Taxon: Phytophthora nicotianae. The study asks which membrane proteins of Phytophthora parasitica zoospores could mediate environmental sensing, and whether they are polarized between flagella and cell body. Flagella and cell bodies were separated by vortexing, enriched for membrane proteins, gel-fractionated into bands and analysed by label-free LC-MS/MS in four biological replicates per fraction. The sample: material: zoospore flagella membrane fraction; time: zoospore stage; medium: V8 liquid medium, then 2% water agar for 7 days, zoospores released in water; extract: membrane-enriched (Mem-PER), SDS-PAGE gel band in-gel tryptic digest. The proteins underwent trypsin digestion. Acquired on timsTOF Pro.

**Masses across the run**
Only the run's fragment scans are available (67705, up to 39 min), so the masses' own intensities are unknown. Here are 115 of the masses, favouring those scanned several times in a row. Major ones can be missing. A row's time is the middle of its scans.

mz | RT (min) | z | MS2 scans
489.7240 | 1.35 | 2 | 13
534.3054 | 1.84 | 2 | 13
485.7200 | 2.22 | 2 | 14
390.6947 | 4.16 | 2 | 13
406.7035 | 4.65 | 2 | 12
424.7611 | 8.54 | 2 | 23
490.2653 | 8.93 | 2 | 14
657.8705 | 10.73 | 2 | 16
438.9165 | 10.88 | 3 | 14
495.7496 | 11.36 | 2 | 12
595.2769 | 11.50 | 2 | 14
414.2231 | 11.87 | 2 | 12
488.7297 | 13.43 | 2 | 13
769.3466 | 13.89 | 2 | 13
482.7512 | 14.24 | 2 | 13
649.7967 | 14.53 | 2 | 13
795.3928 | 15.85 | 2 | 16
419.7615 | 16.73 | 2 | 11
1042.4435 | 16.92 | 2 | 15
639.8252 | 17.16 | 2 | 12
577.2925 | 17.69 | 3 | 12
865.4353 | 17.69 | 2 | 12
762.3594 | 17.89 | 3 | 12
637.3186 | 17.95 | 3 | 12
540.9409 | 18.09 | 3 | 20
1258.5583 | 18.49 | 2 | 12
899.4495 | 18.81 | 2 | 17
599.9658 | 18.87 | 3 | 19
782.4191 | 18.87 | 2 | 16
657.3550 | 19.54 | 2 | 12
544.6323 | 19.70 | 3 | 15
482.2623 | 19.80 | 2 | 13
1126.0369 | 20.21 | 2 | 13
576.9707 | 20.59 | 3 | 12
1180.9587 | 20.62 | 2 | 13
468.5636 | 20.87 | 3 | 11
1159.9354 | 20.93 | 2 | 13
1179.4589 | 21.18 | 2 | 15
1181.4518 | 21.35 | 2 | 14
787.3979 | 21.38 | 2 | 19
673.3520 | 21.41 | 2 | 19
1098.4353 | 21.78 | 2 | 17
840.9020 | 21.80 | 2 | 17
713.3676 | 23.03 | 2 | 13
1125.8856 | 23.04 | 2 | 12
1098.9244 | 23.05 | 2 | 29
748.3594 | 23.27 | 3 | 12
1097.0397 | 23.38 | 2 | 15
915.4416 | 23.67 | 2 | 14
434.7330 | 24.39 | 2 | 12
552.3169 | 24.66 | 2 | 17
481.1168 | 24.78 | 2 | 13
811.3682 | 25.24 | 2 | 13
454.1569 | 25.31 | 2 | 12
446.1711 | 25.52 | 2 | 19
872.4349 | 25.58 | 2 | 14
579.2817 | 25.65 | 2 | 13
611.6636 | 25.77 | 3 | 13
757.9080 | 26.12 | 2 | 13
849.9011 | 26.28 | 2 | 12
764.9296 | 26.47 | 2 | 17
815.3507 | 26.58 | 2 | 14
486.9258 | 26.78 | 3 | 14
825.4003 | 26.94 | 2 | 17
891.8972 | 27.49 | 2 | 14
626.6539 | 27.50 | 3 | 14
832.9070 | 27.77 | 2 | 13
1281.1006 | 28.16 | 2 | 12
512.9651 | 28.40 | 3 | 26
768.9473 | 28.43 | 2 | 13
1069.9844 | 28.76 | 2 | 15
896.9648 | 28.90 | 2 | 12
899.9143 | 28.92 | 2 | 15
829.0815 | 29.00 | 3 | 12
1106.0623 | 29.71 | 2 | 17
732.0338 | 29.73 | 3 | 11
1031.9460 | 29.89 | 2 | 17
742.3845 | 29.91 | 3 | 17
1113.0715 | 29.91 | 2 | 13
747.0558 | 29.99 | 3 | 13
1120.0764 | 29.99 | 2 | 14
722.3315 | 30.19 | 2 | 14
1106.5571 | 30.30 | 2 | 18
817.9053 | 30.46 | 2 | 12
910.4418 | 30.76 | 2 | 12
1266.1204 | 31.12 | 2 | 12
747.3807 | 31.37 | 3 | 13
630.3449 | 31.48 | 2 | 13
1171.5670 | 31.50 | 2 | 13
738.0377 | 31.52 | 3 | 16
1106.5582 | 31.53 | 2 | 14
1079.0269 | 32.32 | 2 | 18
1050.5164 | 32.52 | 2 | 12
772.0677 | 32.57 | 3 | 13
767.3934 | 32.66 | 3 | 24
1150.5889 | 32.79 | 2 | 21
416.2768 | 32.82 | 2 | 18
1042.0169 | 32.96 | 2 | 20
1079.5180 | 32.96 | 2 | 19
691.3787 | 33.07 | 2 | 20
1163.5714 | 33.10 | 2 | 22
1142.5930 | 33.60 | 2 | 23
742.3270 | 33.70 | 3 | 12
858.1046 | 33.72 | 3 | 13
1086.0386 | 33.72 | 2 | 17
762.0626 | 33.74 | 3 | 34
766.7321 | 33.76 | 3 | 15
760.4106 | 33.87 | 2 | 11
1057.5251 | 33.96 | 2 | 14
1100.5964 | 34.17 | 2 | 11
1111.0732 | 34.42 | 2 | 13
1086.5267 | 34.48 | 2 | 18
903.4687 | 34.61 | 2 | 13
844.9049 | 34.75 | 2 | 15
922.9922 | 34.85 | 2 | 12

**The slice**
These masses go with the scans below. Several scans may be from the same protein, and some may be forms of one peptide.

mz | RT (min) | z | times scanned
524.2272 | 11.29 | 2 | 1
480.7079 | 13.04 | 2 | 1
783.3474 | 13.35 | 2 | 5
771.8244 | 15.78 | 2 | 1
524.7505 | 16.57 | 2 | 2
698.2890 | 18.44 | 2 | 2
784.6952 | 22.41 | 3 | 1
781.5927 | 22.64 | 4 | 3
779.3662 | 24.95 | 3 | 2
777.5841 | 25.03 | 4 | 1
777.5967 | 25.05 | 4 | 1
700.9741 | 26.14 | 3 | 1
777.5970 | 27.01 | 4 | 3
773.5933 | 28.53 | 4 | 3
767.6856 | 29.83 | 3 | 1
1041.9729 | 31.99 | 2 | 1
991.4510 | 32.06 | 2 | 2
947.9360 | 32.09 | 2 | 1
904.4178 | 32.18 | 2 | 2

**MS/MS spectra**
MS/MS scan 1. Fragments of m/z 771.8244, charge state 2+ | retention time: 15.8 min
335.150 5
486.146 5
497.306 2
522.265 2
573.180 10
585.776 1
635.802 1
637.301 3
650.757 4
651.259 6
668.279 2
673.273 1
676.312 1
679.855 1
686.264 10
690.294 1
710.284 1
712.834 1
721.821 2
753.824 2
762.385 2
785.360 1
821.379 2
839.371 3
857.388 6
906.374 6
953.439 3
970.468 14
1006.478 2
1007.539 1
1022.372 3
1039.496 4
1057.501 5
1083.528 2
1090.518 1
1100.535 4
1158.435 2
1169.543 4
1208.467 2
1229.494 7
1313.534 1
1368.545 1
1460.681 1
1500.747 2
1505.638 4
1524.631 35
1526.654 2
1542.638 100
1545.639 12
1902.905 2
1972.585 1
ID: ELAAHDGYLSC[+47.9847]C[+57.0215]R
Probability correct: 90%
Fragment assignments: 1542.638 is parent | 970.468 is b9 | 573.180 is y4 | 686.264 is y5 | 1229.494 is y10 | 857.388 is b8 | 1057.501 is b10 | 335.150 is y2 | 486.146 is y3 | 1039.496 is b10-H2O | 650.757 is y11^2 | 839.371 is b8-H2O | 637.301 is b6 | 1158.435 is y9 | 522.265 is b5 | 676.312 is b7-H2O | 1368.545 is b12

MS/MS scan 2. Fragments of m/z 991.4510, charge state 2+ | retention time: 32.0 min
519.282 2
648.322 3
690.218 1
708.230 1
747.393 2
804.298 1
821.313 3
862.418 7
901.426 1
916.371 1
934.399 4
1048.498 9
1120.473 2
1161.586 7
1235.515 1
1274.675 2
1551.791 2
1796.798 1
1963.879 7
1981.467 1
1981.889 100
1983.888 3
ID: SSGDSNC[+57.0215]ILWDVESGEVK
Probability correct: 90%
Fragment assignments: 1981.889 is parent | 1048.498 is y9 | 862.418 is y8 | 1161.586 is y10 | 934.399 is b9 | 821.313 is b8 | 648.322 is y6 | 519.282 is y5 | 1120.473 is b10 | 747.393 is y7 | 1274.675 is y11 | 804.298 is b8-NH3 | 708.230 is b7 | 690.218 is b7-H2O | 1235.515 is b11

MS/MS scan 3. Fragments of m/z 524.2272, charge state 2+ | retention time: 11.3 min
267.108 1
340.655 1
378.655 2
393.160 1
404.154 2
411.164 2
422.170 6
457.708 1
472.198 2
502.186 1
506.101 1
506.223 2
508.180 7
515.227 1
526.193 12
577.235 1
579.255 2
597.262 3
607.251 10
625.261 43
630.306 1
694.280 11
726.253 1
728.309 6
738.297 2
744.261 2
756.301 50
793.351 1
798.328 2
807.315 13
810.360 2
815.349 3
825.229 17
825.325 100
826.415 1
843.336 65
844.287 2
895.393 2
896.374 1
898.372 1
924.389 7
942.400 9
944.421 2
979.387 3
ID: EHSGDVMSVS
Probability correct: 99%
Fragment assignments: 825.325 is b8-H2O | 843.336 is b8 | 756.301 is b7 | 625.261 is b6 | 526.193 is b5 | 607.251 is b6-H2O | 942.400 is b9 | 924.389 is b9-H2O | 508.180 is b5-H2O | 728.309 is a7 | 422.170 is b8^2 | 597.262 is a6 | 738.297 is b7-H2O | 378.655 is b7^2 | 411.164 is b4 | 267.108 is b2 | 515.227 is parent-H2O^2

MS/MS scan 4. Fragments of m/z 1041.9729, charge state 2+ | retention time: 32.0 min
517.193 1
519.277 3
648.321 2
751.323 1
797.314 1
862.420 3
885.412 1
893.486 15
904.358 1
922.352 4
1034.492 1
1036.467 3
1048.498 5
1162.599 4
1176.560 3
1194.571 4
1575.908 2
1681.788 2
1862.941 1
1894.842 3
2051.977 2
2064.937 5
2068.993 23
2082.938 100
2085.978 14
Relative to scan 2, this peptide measures about 101.04 Da heavier. The peaks in common include scan 2's y5, y6, y8 and y9. Shifted by that mass: scan 2's b8 to 922.352 (b9 here).
ID: TSSGDSNC[+57.0215]ILWDVESGEVK
Probability correct: 90%
Fragment assignments: 2082.938 is parent | 1048.498 is y9 | 922.352 is b9 | 1894.842 is y17 | 519.277 is y5 | 862.420 is y8 | 648.321 is y6 | 517.193 is b6-H2O | 904.358 is b9-H2O

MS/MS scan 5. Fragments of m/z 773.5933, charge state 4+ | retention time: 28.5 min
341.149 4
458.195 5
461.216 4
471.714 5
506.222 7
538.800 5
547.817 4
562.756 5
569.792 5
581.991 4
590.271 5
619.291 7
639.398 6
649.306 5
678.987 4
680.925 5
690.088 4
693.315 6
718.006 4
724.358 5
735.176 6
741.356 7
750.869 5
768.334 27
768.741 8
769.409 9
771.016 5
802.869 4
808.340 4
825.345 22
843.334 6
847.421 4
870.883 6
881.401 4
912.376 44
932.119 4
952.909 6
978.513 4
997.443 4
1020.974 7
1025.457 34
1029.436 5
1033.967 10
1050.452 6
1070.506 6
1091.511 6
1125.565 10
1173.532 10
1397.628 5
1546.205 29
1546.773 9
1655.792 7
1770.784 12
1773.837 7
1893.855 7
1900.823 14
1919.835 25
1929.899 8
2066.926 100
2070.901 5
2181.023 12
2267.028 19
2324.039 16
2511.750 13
ID: EHSGDVMSVSINPHNPSMFISGSC[+57.0215]DSTAK
Probability correct: 90%
Fragment assignments: 2066.926 is b19 | 912.376 is y9 | 1025.457 is y10 | 768.334 is y7 | 1919.835 is b18 | 825.345 is y8 | 2267.028 is b21 | 2324.039 is b22 | 1770.784 is b17-H2O | 1033.967 is b19^2 | 506.222 is b10-H2O^2 | 843.334 is b8 | 471.714 is b9^2 | 1029.436 is b10 | 562.756 is b11-H2O^2 | 802.869 is b15^2 | 341.149 is y6^2

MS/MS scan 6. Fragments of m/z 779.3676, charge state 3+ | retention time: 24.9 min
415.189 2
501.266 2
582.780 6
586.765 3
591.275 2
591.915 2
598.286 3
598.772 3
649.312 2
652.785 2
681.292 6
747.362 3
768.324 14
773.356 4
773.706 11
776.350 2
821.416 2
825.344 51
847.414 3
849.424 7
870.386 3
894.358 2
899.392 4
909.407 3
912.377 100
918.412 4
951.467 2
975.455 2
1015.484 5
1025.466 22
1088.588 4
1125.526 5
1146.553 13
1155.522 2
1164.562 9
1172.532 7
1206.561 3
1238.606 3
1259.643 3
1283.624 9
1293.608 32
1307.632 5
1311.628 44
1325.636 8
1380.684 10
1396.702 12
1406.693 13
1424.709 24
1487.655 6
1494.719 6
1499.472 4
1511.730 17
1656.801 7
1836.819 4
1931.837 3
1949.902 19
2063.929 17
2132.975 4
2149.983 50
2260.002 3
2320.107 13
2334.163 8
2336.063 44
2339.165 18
Relative to scan 5, the neutral mass is about 755.26 Da lighter. Recurring here: scan 5's y7, y8, y9 and y10. Moved by the same mass: scan 5's b18 to 1164.562 (b11 here).
ID: SVSINPHNPSMFISGSC[+57.0215]DSTAK
Probability correct: 90%
Fragment assignments: 912.377 is y9 | 825.344 is y8 | 2149.983 is y20 | 1311.628 is b12 | 1293.608 is b12-H2O | 1424.709 is b13 | 1025.466 is y10 | 1511.730 is b14 | 768.324 is y7 | 1406.693 is b13-H2O | 1146.553 is b11-H2O | 1283.624 is a12 | 1164.562 is b11 | 1172.532 is y11 | 849.424 is b8 | 582.780 is b11^2 | 1487.655 is y14 | 1494.719 is b14-NH3 | 681.292 is y6 | 1015.484 is b10-H2O | 2132.975 is y20-NH3 | 773.356 is parent-H2O^3 | 918.412 is y17^2 | 586.765 is y11^2 | 747.362 is b14-H2O^2 | 1931.837 is y18-H2O | 909.407 is y17-H2O^2 | 501.266 is b5 | 894.358 is y9-H2O | 1155.522 is y11-NH3

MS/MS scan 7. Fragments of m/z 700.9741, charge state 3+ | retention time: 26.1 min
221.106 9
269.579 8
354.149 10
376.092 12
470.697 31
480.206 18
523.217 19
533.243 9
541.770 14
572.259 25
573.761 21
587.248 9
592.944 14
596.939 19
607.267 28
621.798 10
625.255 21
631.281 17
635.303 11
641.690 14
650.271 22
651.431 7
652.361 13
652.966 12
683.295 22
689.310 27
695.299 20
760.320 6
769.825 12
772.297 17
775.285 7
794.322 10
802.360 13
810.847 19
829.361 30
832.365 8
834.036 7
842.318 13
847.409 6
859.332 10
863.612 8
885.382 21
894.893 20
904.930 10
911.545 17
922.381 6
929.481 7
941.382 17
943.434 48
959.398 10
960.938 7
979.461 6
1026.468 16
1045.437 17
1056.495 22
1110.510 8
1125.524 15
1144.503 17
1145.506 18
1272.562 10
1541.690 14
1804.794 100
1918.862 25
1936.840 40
ID: EHSGDVM[+15.9949]SVSINPHNPSMF
Probability correct: 80%
Fragment assignments: 1804.794 is b17 | 470.697 is b9-H2O^2 | 829.361 is y7 | 572.259 is y10^2 | 1056.495 is y9 | 625.255 is b6 | 695.299 is parent-NH3^3 | 523.217 is b10^2 | 810.847 is b15^2 | 1045.437 is b10 | 772.297 is b7 | 1125.524 is y10-H2O | 859.332 is b8 | 621.798 is y11^2 | 959.398 is b18-H2O^2 | 1272.562 is b12

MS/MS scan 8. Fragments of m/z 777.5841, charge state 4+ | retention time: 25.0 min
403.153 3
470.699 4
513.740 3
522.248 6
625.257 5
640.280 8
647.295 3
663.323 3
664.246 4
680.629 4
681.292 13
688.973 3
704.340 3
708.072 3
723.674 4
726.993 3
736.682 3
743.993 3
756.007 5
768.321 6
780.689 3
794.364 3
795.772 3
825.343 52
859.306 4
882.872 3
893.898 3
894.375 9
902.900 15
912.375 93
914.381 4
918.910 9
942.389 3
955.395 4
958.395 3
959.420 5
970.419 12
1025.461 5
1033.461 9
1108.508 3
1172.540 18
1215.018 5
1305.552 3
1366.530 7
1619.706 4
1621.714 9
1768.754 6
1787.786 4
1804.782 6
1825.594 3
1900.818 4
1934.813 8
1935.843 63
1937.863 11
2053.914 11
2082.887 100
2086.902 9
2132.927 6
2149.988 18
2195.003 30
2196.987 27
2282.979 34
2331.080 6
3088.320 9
Relative to scan 5, the neutral mass is about 15.96 Da heavier. Recurring here: that scan's y7, y8, y9 and y10. Moved by the same mass: scan 5's b19 to 2082.887, b21 to 2282.979.
ID: EHSGDVM[+15.9949]SVSINPHNPSMFISGSC[+57.0215]DSTAK
Probability correct: 90%
Fragment assignments: 2082.887 is b19 | 912.375 is y9 | 1935.843 is b18 | 825.343 is y8 | 2282.979 is b21 | 2149.988 is y20 | 1172.540 is y11 | 902.900 is b17^2 | 681.292 is y6 | 1033.461 is b19-NH3^2 | 894.375 is y9-H2O | 768.321 is y7 | 1804.782 is b17 | 2132.927 is y20-NH3 | 959.420 is b18-H2O^2 | 625.257 is b6 | 1025.461 is y10 | 470.699 is b9-H2O^2 | 1787.786 is b17-NH3 | 663.323 is internal-PSMFIS | 958.395 is b9 | 893.898 is b17-H2O^2 | 780.689 is b22^3

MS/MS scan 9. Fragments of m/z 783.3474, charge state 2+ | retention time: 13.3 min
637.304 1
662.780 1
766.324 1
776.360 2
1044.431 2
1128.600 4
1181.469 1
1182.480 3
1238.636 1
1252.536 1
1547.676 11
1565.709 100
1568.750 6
ID: ELAAHDGYLSC[+57.0215]C[+57.0215]R[+14.0157]
Probability correct: 20%
Runners-up: ELAAHD[+14.0157]GYLSC[+57.0215]C[+57.0215]R (prob. 15%)
Positional isomers that this scan does not fully resolve.
Fragment assignments for the first candidate: 1044.431 is y8 | 1181.469 is y9 | 637.304 is b6 | 1252.536 is y10

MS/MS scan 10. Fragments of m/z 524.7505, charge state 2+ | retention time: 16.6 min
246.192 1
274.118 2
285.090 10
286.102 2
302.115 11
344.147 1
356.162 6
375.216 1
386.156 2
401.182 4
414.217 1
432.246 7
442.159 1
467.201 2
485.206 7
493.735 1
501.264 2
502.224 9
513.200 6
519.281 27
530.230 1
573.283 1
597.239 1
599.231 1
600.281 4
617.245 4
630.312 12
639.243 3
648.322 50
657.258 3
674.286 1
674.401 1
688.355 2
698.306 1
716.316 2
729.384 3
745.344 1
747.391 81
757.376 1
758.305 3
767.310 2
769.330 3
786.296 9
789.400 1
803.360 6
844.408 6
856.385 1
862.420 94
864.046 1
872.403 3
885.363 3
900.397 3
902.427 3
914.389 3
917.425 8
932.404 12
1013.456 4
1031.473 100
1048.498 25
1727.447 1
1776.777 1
Compared with scan 2, the neutral mass is about 933.40 Da lighter. Recurring here: scan 2's y5, y6, y7 and y8. Moved by the same mass: that scan's b11 to 302.115 (b2 here).
ID: WDVESGEVK
Probability correct: 99%
Fragment assignments: 862.420 is y8 | 747.391 is y7 | 648.322 is y6 | 519.281 is y5 | 1048.498 is parent | 630.312 is y6-H2O | 302.115 is b2 | 432.246 is y4 | 844.408 is y8-H2O | 401.182 is b3 | 729.384 is y7-H2O | 274.118 is a2 | 501.264 is y5-H2O | 530.230 is b4 | 344.147 is internal-DVE | 674.286 is b6

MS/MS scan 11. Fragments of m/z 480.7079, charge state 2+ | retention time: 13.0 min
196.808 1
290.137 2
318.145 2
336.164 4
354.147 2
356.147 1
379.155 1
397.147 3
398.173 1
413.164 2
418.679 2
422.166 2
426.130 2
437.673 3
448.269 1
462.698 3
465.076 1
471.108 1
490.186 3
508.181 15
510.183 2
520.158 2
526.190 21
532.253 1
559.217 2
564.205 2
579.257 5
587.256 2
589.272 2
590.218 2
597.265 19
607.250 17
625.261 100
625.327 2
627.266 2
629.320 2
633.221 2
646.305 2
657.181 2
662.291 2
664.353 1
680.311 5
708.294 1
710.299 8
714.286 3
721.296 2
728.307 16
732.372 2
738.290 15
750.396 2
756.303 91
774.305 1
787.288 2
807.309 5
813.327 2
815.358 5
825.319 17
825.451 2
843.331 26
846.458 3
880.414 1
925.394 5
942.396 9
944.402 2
Relative to scan 3, this peptide measures about 87.04 Da lighter. Shared peaks include that scan's b5, b6, b7, b8 and b8^2.
ID: EHSGDVMSV
Probability correct: 95%
Fragment assignments: 625.261 is b6 | 756.303 is b7 | 843.331 is b8 | 526.190 is b5 | 597.265 is a6 | 607.250 is b6-H2O | 825.319 is b8-H2O | 728.307 is a7 | 738.290 is b7-H2O | 508.181 is b5-H2O | 336.164 is y3 | 397.147 is internal-HSGD | 354.147 is b3 | 413.164 is b8-H2O^2 | 318.145 is y3-H2O | 422.166 is b8^2 | 589.272 is y6-H2O | 532.253 is y5-H2O

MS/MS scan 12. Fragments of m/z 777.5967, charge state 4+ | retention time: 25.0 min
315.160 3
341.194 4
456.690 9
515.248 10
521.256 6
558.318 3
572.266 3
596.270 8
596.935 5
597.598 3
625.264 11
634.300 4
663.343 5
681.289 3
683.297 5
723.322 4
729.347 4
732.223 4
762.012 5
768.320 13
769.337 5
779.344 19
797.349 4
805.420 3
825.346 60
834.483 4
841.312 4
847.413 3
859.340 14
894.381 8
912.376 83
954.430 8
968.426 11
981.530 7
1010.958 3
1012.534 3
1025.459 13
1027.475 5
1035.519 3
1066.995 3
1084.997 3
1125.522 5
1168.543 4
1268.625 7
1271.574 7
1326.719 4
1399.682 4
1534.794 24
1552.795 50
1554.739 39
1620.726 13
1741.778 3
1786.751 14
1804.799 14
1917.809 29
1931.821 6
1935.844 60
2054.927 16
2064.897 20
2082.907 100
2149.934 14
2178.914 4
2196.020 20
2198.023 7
Same precursor as scan 8 and at about the same time. The peaks in common include that scan's b17, b18, b19, y6, y7, y8, y9 and y10.
ID: EHSGDVM[+15.9949]SVSINPHNPSMFISGSC[+57.0215]DSTAK
Probability correct: 90%
Fragment assignments: 2082.907 is b19 | 912.376 is y9 | 1935.844 is b18 | 825.346 is y8 | 1917.809 is b18-H2O | 2196.020 is b20 | 2064.897 is b19-H2O | 2054.927 is a19 | 1804.799 is b17 | 859.340 is b8 | 1620.726 is b15 | 768.320 is y7 | 1025.459 is y10 | 968.426 is b18^2 | 625.264 is b6 | 456.690 is y9^2 | 894.381 is b17-NH3^2 | 521.256 is y5 | 1931.821 is y18-H2O | 1168.543 is y22^2 | 841.312 is b8-H2O | 681.289 is y6

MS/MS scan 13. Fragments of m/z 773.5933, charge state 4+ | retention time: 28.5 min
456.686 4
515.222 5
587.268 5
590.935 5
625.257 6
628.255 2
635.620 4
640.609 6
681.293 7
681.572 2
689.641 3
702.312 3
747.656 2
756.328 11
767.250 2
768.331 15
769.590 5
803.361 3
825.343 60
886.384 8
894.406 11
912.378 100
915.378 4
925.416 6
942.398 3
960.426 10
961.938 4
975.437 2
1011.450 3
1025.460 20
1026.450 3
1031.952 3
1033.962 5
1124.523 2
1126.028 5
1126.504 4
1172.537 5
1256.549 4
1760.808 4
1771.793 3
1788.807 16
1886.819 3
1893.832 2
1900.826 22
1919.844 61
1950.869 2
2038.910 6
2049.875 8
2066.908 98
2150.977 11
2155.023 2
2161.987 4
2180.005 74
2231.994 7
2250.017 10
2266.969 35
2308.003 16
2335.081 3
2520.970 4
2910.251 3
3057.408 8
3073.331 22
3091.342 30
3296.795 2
Same precursor as scan 5 and at about the same time. The peaks in common include that scan's b18, b19, b19^2, y7, y8, y9 and y10.
ID: EHSGDVMSVSINPHNPSMFISGSC[+57.0215]DSTAK
Probability correct: 90%
Fragment assignments: 912.378 is y9 | 2066.908 is b19 | 2180.005 is b20 | 1919.844 is b18 | 825.343 is y8 | 1025.460 is y10 | 1788.807 is b17 | 768.331 is y7 | 894.406 is y25^3 | 2250.017 is b21-NH3 | 960.426 is b18^2 | 886.384 is b17-NH3^2 | 2049.875 is b19-NH3 | 681.293 is y6 | 2231.994 is y21-NH3 | 2038.910 is a19 | 640.609 is b18^3 | 625.257 is b6 | 515.222 is b10^2 | 1033.962 is b19^2 | 1172.537 is y11 | 1760.808 is a17 | 1256.549 is b12 | 2161.987 is b20-H2O | 456.686 is y9^2 | 689.641 is b19^3 | 942.398 is b9 | 1771.793 is b17-NH3 | 975.437 is y18^2 | 1124.523 is b11-H2O

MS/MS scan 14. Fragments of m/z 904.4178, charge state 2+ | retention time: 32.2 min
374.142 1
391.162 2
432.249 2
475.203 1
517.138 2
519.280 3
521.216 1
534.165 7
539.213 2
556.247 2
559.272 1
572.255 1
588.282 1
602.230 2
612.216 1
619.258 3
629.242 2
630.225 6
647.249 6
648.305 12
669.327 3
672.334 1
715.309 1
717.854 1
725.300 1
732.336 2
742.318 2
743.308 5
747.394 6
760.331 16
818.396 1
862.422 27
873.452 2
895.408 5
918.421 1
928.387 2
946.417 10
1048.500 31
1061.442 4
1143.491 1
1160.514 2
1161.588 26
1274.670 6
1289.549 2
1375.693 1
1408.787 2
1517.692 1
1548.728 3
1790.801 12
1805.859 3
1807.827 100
Against scan 2, this peptide measures about 174.07 Da lighter. The peaks in common include that scan's y5, y7, y8, y9, y10 and y11. Shifted by that mass: scan 2's b7 to 534.165 (b5 here), b8 to 647.249 (b6 here), b9 to 760.331 (b7 here), b10 to 946.417 (b8 here), b11 to 1061.442 (b9 here).
ID: GDSNC[+57.0215]ILWDVESGEVK
Probability correct: 99%
Fragment assignments: 1807.827 is parent | 1048.500 is y9 | 862.422 is y8 | 1161.588 is y10 | 760.331 is b7 | 946.417 is b8 | 534.165 is b5 | 647.249 is b6 | 630.225 is b6-NH3 | 747.394 is y7 | 1274.670 is y11 | 743.308 is b7-NH3 | 895.408 is parent-H2O^2 | 1061.442 is b9 | 519.280 is y5 | 619.258 is a6 | 1548.728 is y13 | 629.242 is b6-H2O | 742.318 is b7-H2O | 732.336 is a7 | 432.249 is y4 | 517.138 is b5-NH3 | 1160.514 is b10 | 1289.549 is b11 | 918.421 is a8 | 717.854 is y12^2 | 475.203 is internal-SNC[+57.0215]I | 818.396 is y14^2 | 1143.491 is b10-NH3

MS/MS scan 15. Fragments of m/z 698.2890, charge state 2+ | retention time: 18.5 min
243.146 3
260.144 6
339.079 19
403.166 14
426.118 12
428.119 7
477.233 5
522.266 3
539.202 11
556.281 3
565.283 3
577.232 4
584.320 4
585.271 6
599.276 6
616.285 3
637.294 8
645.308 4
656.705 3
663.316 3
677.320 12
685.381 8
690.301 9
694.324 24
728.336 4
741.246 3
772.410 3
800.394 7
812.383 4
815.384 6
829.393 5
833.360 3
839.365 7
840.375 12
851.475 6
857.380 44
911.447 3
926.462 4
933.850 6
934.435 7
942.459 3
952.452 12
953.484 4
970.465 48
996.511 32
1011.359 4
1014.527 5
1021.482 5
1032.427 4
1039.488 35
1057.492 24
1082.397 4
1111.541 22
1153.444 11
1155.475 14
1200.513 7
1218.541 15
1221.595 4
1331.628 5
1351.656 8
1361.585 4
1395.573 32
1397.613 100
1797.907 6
Against scan 1, the neutral mass is about 147.07 Da lighter. Shared peaks include scan 1's b5, b6, b8, b9 and b10. Moved by the same mass, divided by the ion's charge: scan 1's y3 to 339.079 (y2 here), y4 to 426.118 (y3 here), y5 to 539.202 (y4 here), y9 to 1011.359 (y8 here), y11^2 to 577.232 (y10^2 here).
ID: ELAAHDGYLSC[+57.0215]C[+57.0215]
Probability correct: 99%
Fragment assignments: 970.465 is b9 | 857.380 is b8 | 1039.488 is b10-H2O | 1395.573 is parent | 1057.492 is b10 | 694.324 is b7 | 339.079 is y2 | 952.452 is b9-H2O | 426.118 is y3 | 539.202 is y4 | 1153.444 is y10 | 637.294 is b6 | 839.365 is b8-H2O | 1011.359 is y8 | 1082.397 is y9 | 577.232 is y10^2 | 522.266 is b5

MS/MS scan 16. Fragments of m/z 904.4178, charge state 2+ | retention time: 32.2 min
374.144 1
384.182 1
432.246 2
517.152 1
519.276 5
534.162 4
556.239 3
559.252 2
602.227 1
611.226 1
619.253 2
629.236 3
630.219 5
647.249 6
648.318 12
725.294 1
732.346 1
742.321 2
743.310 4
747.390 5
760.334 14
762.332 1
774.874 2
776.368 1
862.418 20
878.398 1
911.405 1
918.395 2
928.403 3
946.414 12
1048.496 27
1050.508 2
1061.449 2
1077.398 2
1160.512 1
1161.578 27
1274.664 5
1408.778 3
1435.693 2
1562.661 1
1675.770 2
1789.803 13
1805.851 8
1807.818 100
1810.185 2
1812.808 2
Same precursor as scan 14 and at about the same time. The peaks in common include scan 14's b10, y4, y5, y7, y8, y9, y10 and y11.
ID: GDSNC[+57.0215]ILWDVESGEVK
Probability correct: 99%
Fragment assignments: 1807.818 is parent | 1161.578 is y10 | 1048.496 is y9 | 862.418 is y8 | 760.334 is b7 | 648.318 is y6 | 946.414 is b8 | 647.249 is b6 | 747.390 is y7 | 1274.664 is y11 | 630.219 is b6-NH3 | 519.276 is y5 | 743.310 is b7-NH3 | 534.162 is b5 | 629.236 is b6-H2O | 928.403 is b8-H2O | 619.253 is a6 | 432.246 is y4 | 1061.449 is b9 | 774.874 is y13^2 | 742.321 is b7-H2O | 1160.512 is b10 | 1562.661 is b14

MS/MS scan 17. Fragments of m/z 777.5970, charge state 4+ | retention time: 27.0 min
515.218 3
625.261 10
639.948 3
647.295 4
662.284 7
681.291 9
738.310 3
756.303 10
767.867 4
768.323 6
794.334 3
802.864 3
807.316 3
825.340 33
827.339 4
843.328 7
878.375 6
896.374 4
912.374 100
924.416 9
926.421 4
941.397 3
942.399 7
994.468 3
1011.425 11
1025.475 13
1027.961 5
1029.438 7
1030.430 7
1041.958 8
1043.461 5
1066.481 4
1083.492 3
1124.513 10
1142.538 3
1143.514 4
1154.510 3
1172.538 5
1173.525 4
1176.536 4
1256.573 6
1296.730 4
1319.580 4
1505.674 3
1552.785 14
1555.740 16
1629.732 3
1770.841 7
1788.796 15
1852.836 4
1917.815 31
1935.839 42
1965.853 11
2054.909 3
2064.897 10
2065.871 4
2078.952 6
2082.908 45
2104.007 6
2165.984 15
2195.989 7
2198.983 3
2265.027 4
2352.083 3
The same precursor as scan 12, but 2 min later. A modification may sit on another residue here, which would move the fragments between the two sites. Recurring here: scan 12's b18, b19, b20, y6, y7, y8, y9 and y10.
ID: EHSGDVMSVSINPHNPSM[+15.9949]FISGSC[+57.0215]DSTAK
Probability correct: 99%
Fragment assignments: 912.374 is y9 | 2082.908 is b19 | 1935.839 is b18 | 825.340 is y8 | 1917.815 is b18-H2O | 1788.796 is b17 | 2165.984 is y20 | 1025.475 is y10 | 1011.425 is b10-H2O | 1965.853 is y18 | 2064.897 is b19-H2O | 1124.513 is b11-H2O | 625.261 is b6 | 756.303 is b7 | 681.291 is y6 | 1041.958 is b19^2 | 2195.989 is b20 | 843.328 is b8 | 942.399 is b9 | 1029.438 is b10 | 2078.952 is y19 | 768.323 is y7 | 1256.573 is b12 | 1172.538 is y11 | 1176.536 is y22^2 | 926.421 is y17^2 | 2065.871 is b19-NH3 | 2265.027 is y21 | 1319.580 is y12 | 1154.510 is y11-H2O | 794.334 is b15-NH3^2 | 1083.492 is y20^2 | 2054.909 is a19 | 807.316 is y8-H2O | 1142.538 is b11 | 802.864 is b15^2 | 515.218 is b10^2 | 2352.083 is y22

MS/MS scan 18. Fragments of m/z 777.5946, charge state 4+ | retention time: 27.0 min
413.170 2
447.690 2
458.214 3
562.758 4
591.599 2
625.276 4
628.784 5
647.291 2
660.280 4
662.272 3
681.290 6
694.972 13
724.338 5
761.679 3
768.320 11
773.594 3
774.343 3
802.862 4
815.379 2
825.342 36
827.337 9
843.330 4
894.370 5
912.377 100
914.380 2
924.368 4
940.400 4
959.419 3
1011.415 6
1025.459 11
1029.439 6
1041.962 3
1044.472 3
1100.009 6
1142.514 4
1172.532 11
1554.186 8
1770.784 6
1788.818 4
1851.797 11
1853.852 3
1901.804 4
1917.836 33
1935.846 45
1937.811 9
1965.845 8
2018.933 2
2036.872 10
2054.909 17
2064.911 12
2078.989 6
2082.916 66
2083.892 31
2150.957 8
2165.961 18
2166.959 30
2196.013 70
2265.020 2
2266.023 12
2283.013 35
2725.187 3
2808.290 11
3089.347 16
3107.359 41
The same precursor as scan 12, but 2 min later. A modification may sit on another residue here, which would move the fragments between the two sites. The peaks in common include scan 12's b18, b19, b20, y6, y7, y8, y9 and y10.
ID: EHSGDVMSVSINPHNPSM[+15.9949]FISGSC[+57.0215]DSTAK
Probability correct: 90%
Fragment assignments: 912.377 is y9 | 2196.013 is b20 | 2082.916 is b19 | 1935.846 is b18 | 3107.359 is parent | 825.342 is y8 | 2283.013 is b21 | 1917.836 is b18-H2O | 2166.959 is y20 13C | 2165.961 is y20 | 2054.909 is a19 | 694.972 is b19^3 | 2064.911 is b19-H2O | 2266.023 is b21-NH3 | 1851.797 is y17 | 1025.459 is y10 | 768.320 is y7 | 1172.532 is y11 | 1965.845 is y18 | 1554.186 is parent^2 | 681.290 is y6 | 1011.415 is b10-H2O | 1770.784 is b17-H2O | 1029.439 is b10 | 628.784 is b12^2 | 894.370 is y9-H2O | 1788.818 is b17 | 843.330 is b8 | 660.280 is y12^2 | 562.758 is b11-H2O^2 | 802.862 is b15^2 | 1142.514 is b11 | 959.419 is b18-H2O^2 | 1041.962 is b19^2 | 761.679 is b21^3 | 2265.020 is y21 | 413.170 is y8^2 | 447.690 is y9-H2O^2

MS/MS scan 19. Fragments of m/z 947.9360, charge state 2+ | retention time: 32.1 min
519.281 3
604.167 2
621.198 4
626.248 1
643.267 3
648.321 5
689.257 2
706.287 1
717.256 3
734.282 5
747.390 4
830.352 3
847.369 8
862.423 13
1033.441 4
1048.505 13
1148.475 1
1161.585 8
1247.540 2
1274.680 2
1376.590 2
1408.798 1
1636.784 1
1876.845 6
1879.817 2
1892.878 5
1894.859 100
Against scan 2, this peptide measures about 87.03 Da lighter. Recurring here: that scan's y5, y6, y7, y8, y9, y10 and y11. Shifted by that mass: that scan's b7 to 621.198 (b6 here), b8 to 734.282 (b7 here), b9 to 847.369 (b8 here), b10 to 1033.441 (b9 here), b11 to 1148.475 (b10 here).
ID: SGDSNC[+57.0215]ILWDVESGEVK
Probability correct: 90%
Fragment assignments: 1894.859 is parent | 862.423 is y8 | 1048.505 is y9 | 1161.585 is y10 | 847.369 is b8 | 648.321 is y6 | 734.282 is b7 | 621.198 is b6 | 747.390 is y7 | 1033.441 is b9 | 519.281 is y5 | 830.352 is b8-NH3 | 717.256 is b7-NH3 | 604.167 is b6-NH3 | 1274.680 is y11 | 1376.590 is b12 | 1247.540 is b11 | 706.287 is a7 | 1148.475 is b10

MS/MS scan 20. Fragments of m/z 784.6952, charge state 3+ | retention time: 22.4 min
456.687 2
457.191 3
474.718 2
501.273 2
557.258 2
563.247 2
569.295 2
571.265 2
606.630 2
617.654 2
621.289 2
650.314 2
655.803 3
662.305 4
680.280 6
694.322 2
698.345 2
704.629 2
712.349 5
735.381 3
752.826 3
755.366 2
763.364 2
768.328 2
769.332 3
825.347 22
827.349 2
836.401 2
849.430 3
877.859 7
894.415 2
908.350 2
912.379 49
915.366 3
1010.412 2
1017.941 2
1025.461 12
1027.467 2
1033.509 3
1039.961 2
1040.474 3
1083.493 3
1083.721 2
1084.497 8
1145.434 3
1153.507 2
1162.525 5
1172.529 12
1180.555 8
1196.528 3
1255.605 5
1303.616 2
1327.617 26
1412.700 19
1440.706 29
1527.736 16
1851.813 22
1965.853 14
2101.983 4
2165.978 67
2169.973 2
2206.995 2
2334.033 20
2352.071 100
Relative to scan 6, the neutral mass is about 15.98 Da heavier. Recurring here: scan 6's b5, b8, y7, y8, y9, y10 and y11. Moved by the same mass: that scan's b11 to 1180.555, b12 to 1327.617, b13 to 1440.706, b14 to 1527.736, y20 to 2165.978.
ID: SVSINPHNPSM[+15.9949]FISGSC[+57.0215]DSTAK
Probability correct: 95%
Fragment assignments: 2352.071 is parent | 2165.978 is y20 | 912.379 is y9 | 1440.706 is b13 | 1327.617 is b12 | 825.347 is y8 | 1851.813 is y17 | 1412.700 is a13 | 1527.736 is b14 | 1965.853 is y18 | 1025.461 is y10 | 1172.529 is y11 | 1180.555 is b11 | 712.349 is b13-NH3^2 | 1162.525 is b11-H2O | 2101.983 is y20-CH4SO | 1083.493 is y20^2 | 735.381 is b7 | 1033.509 is b10 | 849.430 is b8 | 655.803 is b12-NH3^2 | 456.687 is y9^2 | 1039.961 is y19^2 | 836.401 is b16^2 | 755.366 is b14-H2O^2 | 763.364 is parent-CH4SO^3 | 768.328 is y7 | 501.273 is b5

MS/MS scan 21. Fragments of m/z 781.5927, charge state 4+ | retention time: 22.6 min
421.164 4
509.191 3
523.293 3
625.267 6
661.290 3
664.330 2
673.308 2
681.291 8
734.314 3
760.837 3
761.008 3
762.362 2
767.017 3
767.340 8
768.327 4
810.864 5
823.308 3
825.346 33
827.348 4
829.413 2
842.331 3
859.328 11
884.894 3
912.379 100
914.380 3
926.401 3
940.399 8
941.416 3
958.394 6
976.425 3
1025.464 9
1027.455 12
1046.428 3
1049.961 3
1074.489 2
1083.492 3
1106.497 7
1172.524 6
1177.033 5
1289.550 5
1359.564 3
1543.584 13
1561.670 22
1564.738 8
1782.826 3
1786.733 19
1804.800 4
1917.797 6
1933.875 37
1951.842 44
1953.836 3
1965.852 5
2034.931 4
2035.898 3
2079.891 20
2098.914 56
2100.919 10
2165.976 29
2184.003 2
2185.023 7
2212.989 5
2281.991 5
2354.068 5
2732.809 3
Relative to scan 17, the neutral mass is about 15.98 Da heavier. Recurring here: that scan's y8, y9, y10, y11, y17^2, y18, y20 and y20^2. Moved by the same mass, divided by the ion's charge: that scan's b8 to 859.328, b9 to 958.394, b15^2 to 810.864, b17 to 1804.800, b18 to 1951.842.
ID: EHSGDVM[+15.9949]SVSINPHNPSM[+15.9949]FISGSC[+57.0215]DSTAK
Probability correct: 99%
Fragment assignments: 912.379 is y9 | 2098.914 is b19 | 1951.842 is b18 | 825.346 is y8 | 2165.976 is y20 | 859.328 is b8 | 1025.464 is y10 | 681.291 is y6 | 940.399 is b9-H2O | 1106.497 is b20^2 | 1172.524 is y11 | 958.394 is b9 | 625.267 is b6 | 1965.852 is y18 | 2281.991 is b21-NH3 | 810.864 is b15^2 | 1804.800 is b17 | 421.164 is b8-H2O^2 | 768.327 is y7 | 926.401 is y17^2 | 1083.492 is y20^2 | 1359.564 is b25^2 | 1049.961 is b19^2 | 976.425 is b18^2 | 767.017 is b21^3 | 1074.489 is y20-H2O^2

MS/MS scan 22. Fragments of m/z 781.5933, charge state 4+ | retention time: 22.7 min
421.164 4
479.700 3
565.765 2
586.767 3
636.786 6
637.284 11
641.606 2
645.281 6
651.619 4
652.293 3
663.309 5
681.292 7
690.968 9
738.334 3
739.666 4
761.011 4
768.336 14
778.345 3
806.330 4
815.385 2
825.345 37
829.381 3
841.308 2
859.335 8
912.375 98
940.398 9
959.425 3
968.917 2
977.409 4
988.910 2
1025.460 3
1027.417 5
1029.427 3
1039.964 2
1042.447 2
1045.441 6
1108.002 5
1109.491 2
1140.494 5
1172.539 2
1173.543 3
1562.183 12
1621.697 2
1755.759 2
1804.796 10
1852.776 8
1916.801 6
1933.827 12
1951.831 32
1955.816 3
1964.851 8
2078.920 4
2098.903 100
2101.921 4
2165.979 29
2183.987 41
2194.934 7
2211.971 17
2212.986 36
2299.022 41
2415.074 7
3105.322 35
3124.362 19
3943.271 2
The same precursor as scan 21 and at about the same time. Shared peaks include scan 21's b18, b19, y6, y8, y9, y10, y11 and y20.
ID: EHSGDVM[+15.9949]SVSINPHNPSM[+15.9949]FISGSC[+57.0215]DSTAK
Probability correct: 90%
Fragment assignments: 2098.903 is b19 | 912.375 is y9 | 2183.987 is a20 | 2299.022 is b21 | 825.345 is y8 | 2212.986 is b20 13C | 1951.831 is b18 | 2165.979 is y20 | 2211.971 is b20 | 1562.183 is parent^2 | 1933.827 is b18-H2O | 1804.796 is b17 | 940.398 is b9-H2O | 859.335 is b8 | 2194.934 is b20-NH3 | 681.292 is y6 | 636.786 is b12^2 | 1045.441 is b10 | 1140.494 is b11-H2O | 1027.417 is b10-H2O | 2078.920 is y19 | 421.164 is b8-H2O^2 | 1025.460 is y10 | 586.767 is y11^2 | 479.700 is b9^2 | 841.308 is b8-H2O | 1039.964 is y19^2 | 1172.539 is y11

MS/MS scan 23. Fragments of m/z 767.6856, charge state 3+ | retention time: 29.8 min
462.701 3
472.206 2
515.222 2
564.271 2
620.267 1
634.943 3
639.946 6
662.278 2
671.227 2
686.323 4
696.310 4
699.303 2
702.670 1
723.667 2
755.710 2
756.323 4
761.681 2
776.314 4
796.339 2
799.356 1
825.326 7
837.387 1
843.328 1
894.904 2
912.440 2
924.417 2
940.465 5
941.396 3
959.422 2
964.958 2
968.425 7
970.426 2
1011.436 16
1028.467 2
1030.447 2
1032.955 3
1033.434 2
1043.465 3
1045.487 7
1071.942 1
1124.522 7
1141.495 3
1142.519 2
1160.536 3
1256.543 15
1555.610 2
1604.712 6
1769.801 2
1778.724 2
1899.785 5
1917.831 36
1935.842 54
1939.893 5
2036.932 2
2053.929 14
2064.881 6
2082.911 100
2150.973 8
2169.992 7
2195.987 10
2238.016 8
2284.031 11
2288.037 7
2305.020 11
Compared with scan 18, the neutral mass is about 806.31 Da lighter. Shared peaks include that scan's b8, b11, b18, b19 and b20. Shifted by that mass: scan 18's y17 to 1045.487 (y9 here).
ID: EHSGDVMSVSINPHNPSM[+15.9949]FIS
Probability correct: 90%
Fragment assignments: 2082.911 is b19 | 1935.842 is b18 | 1917.831 is b18-H2O | 1011.436 is b10-H2O | 2195.987 is b20 | 825.326 is b8-H2O | 1045.487 is y9 | 1124.522 is b11-H2O | 968.425 is b18^2 | 2064.881 is b19-H2O | 1604.712 is b15 | 462.701 is b9-H2O^2 | 1032.955 is b19-H2O^2 | 1028.467 is y9-NH3 | 1033.434 is b19-NH3^2 | 894.904 is b17^2 | 959.422 is b18-H2O^2 | 1142.519 is b11 | 761.681 is parent-H2O^3 | 515.222 is b10^2 | 843.328 is b8 | 620.267 is b12-NH3^2

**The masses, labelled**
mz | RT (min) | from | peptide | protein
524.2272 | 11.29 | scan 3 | EHSGDVMSVS | Guanine nucleotide-binding protein subunit beta (W2HXC8)
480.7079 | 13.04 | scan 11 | EHSGDVMSV | Guanine nucleotide-binding protein subunit beta (W2HXC8)
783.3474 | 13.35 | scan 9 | ELAAHDGYLSC[+57.0215]C[+57.0215]R[+14.0157] (only a guess) | Guanine nucleotide-binding protein subunit beta (W2HXC8), if the peptide is right
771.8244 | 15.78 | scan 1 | ELAAHDGYLSC[+47.9847]C[+57.0215]R | Guanine nucleotide-binding protein subunit beta (W2HXC8)
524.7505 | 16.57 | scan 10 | WDVESGEVK | Guanine nucleotide-binding protein subunit beta (W2HXC8)
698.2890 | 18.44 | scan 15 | ELAAHDGYLSC[+57.0215]C[+57.0215] | Guanine nucleotide-binding protein subunit beta (W2HXC8)
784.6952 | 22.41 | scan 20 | SVSINPHNPSM[+15.9949]FISGSC[+57.0215]DSTAK | Guanine nucleotide-binding protein subunit beta (W2HXC8)
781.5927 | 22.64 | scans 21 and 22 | EHSGDVM[+15.9949]SVSINPHNPSM[+15.9949]FISGSC[+57.0215]DSTAK | Guanine nucleotide-binding protein subunit beta (W2HXC8)
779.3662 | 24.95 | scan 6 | SVSINPHNPSMFISGSC[+57.0215]DSTAK | Guanine nucleotide-binding protein subunit beta (W2HXC8)
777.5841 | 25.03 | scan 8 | EHSGDVM[+15.9949]SVSINPHNPSMFISGSC[+57.0215]DSTAK | Guanine nucleotide-binding protein subunit beta (W2HXC8)
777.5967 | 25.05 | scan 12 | EHSGDVM[+15.9949]SVSINPHNPSMFISGSC[+57.0215]DSTAK | Guanine nucleotide-binding protein subunit beta (W2HXC8)
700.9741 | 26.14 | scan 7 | EHSGDVM[+15.9949]SVSINPHNPSMF (uncertain) | Guanine nucleotide-binding protein subunit beta (W2HXC8), if the peptide is right
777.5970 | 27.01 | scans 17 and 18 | EHSGDVMSVSINPHNPSM[+15.9949]FISGSC[+57.0215]DSTAK | Guanine nucleotide-binding protein subunit beta (W2HXC8)
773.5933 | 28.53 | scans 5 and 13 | EHSGDVMSVSINPHNPSMFISGSC[+57.0215]DSTAK | Guanine nucleotide-binding protein subunit beta (W2HXC8)
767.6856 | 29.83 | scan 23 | EHSGDVMSVSINPHNPSM[+15.9949]FIS | Guanine nucleotide-binding protein subunit beta (W2HXC8)
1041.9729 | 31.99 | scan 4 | TSSGDSNC[+57.0215]ILWDVESGEVK | Guanine nucleotide-binding protein subunit beta (W2HXC8)
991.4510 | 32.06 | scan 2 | SSGDSNC[+57.0215]ILWDVESGEVK | Guanine nucleotide-binding protein subunit beta (W2HXC8)
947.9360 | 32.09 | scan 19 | SGDSNC[+57.0215]ILWDVESGEVK | Guanine nucleotide-binding protein subunit beta (W2HXC8)
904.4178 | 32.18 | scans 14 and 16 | GDSNC[+57.0215]ILWDVESGEVK | Guanine nucleotide-binding protein subunit beta (W2HXC8)

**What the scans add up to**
- Scans 1, 2, 3, 4, 5, 6, 8, 10, 11, 12, 13, 14, 15, 16, 17, 18, 19, 20, 21, 22 and 23: 12 peptides of Guanine nucleotide-binding protein subunit beta (L916_20344, W2HXC8). These scans cover residues 139-151, 160-178 and 183-211 of its 344 residues. Scans 7 and 9 may belong here too.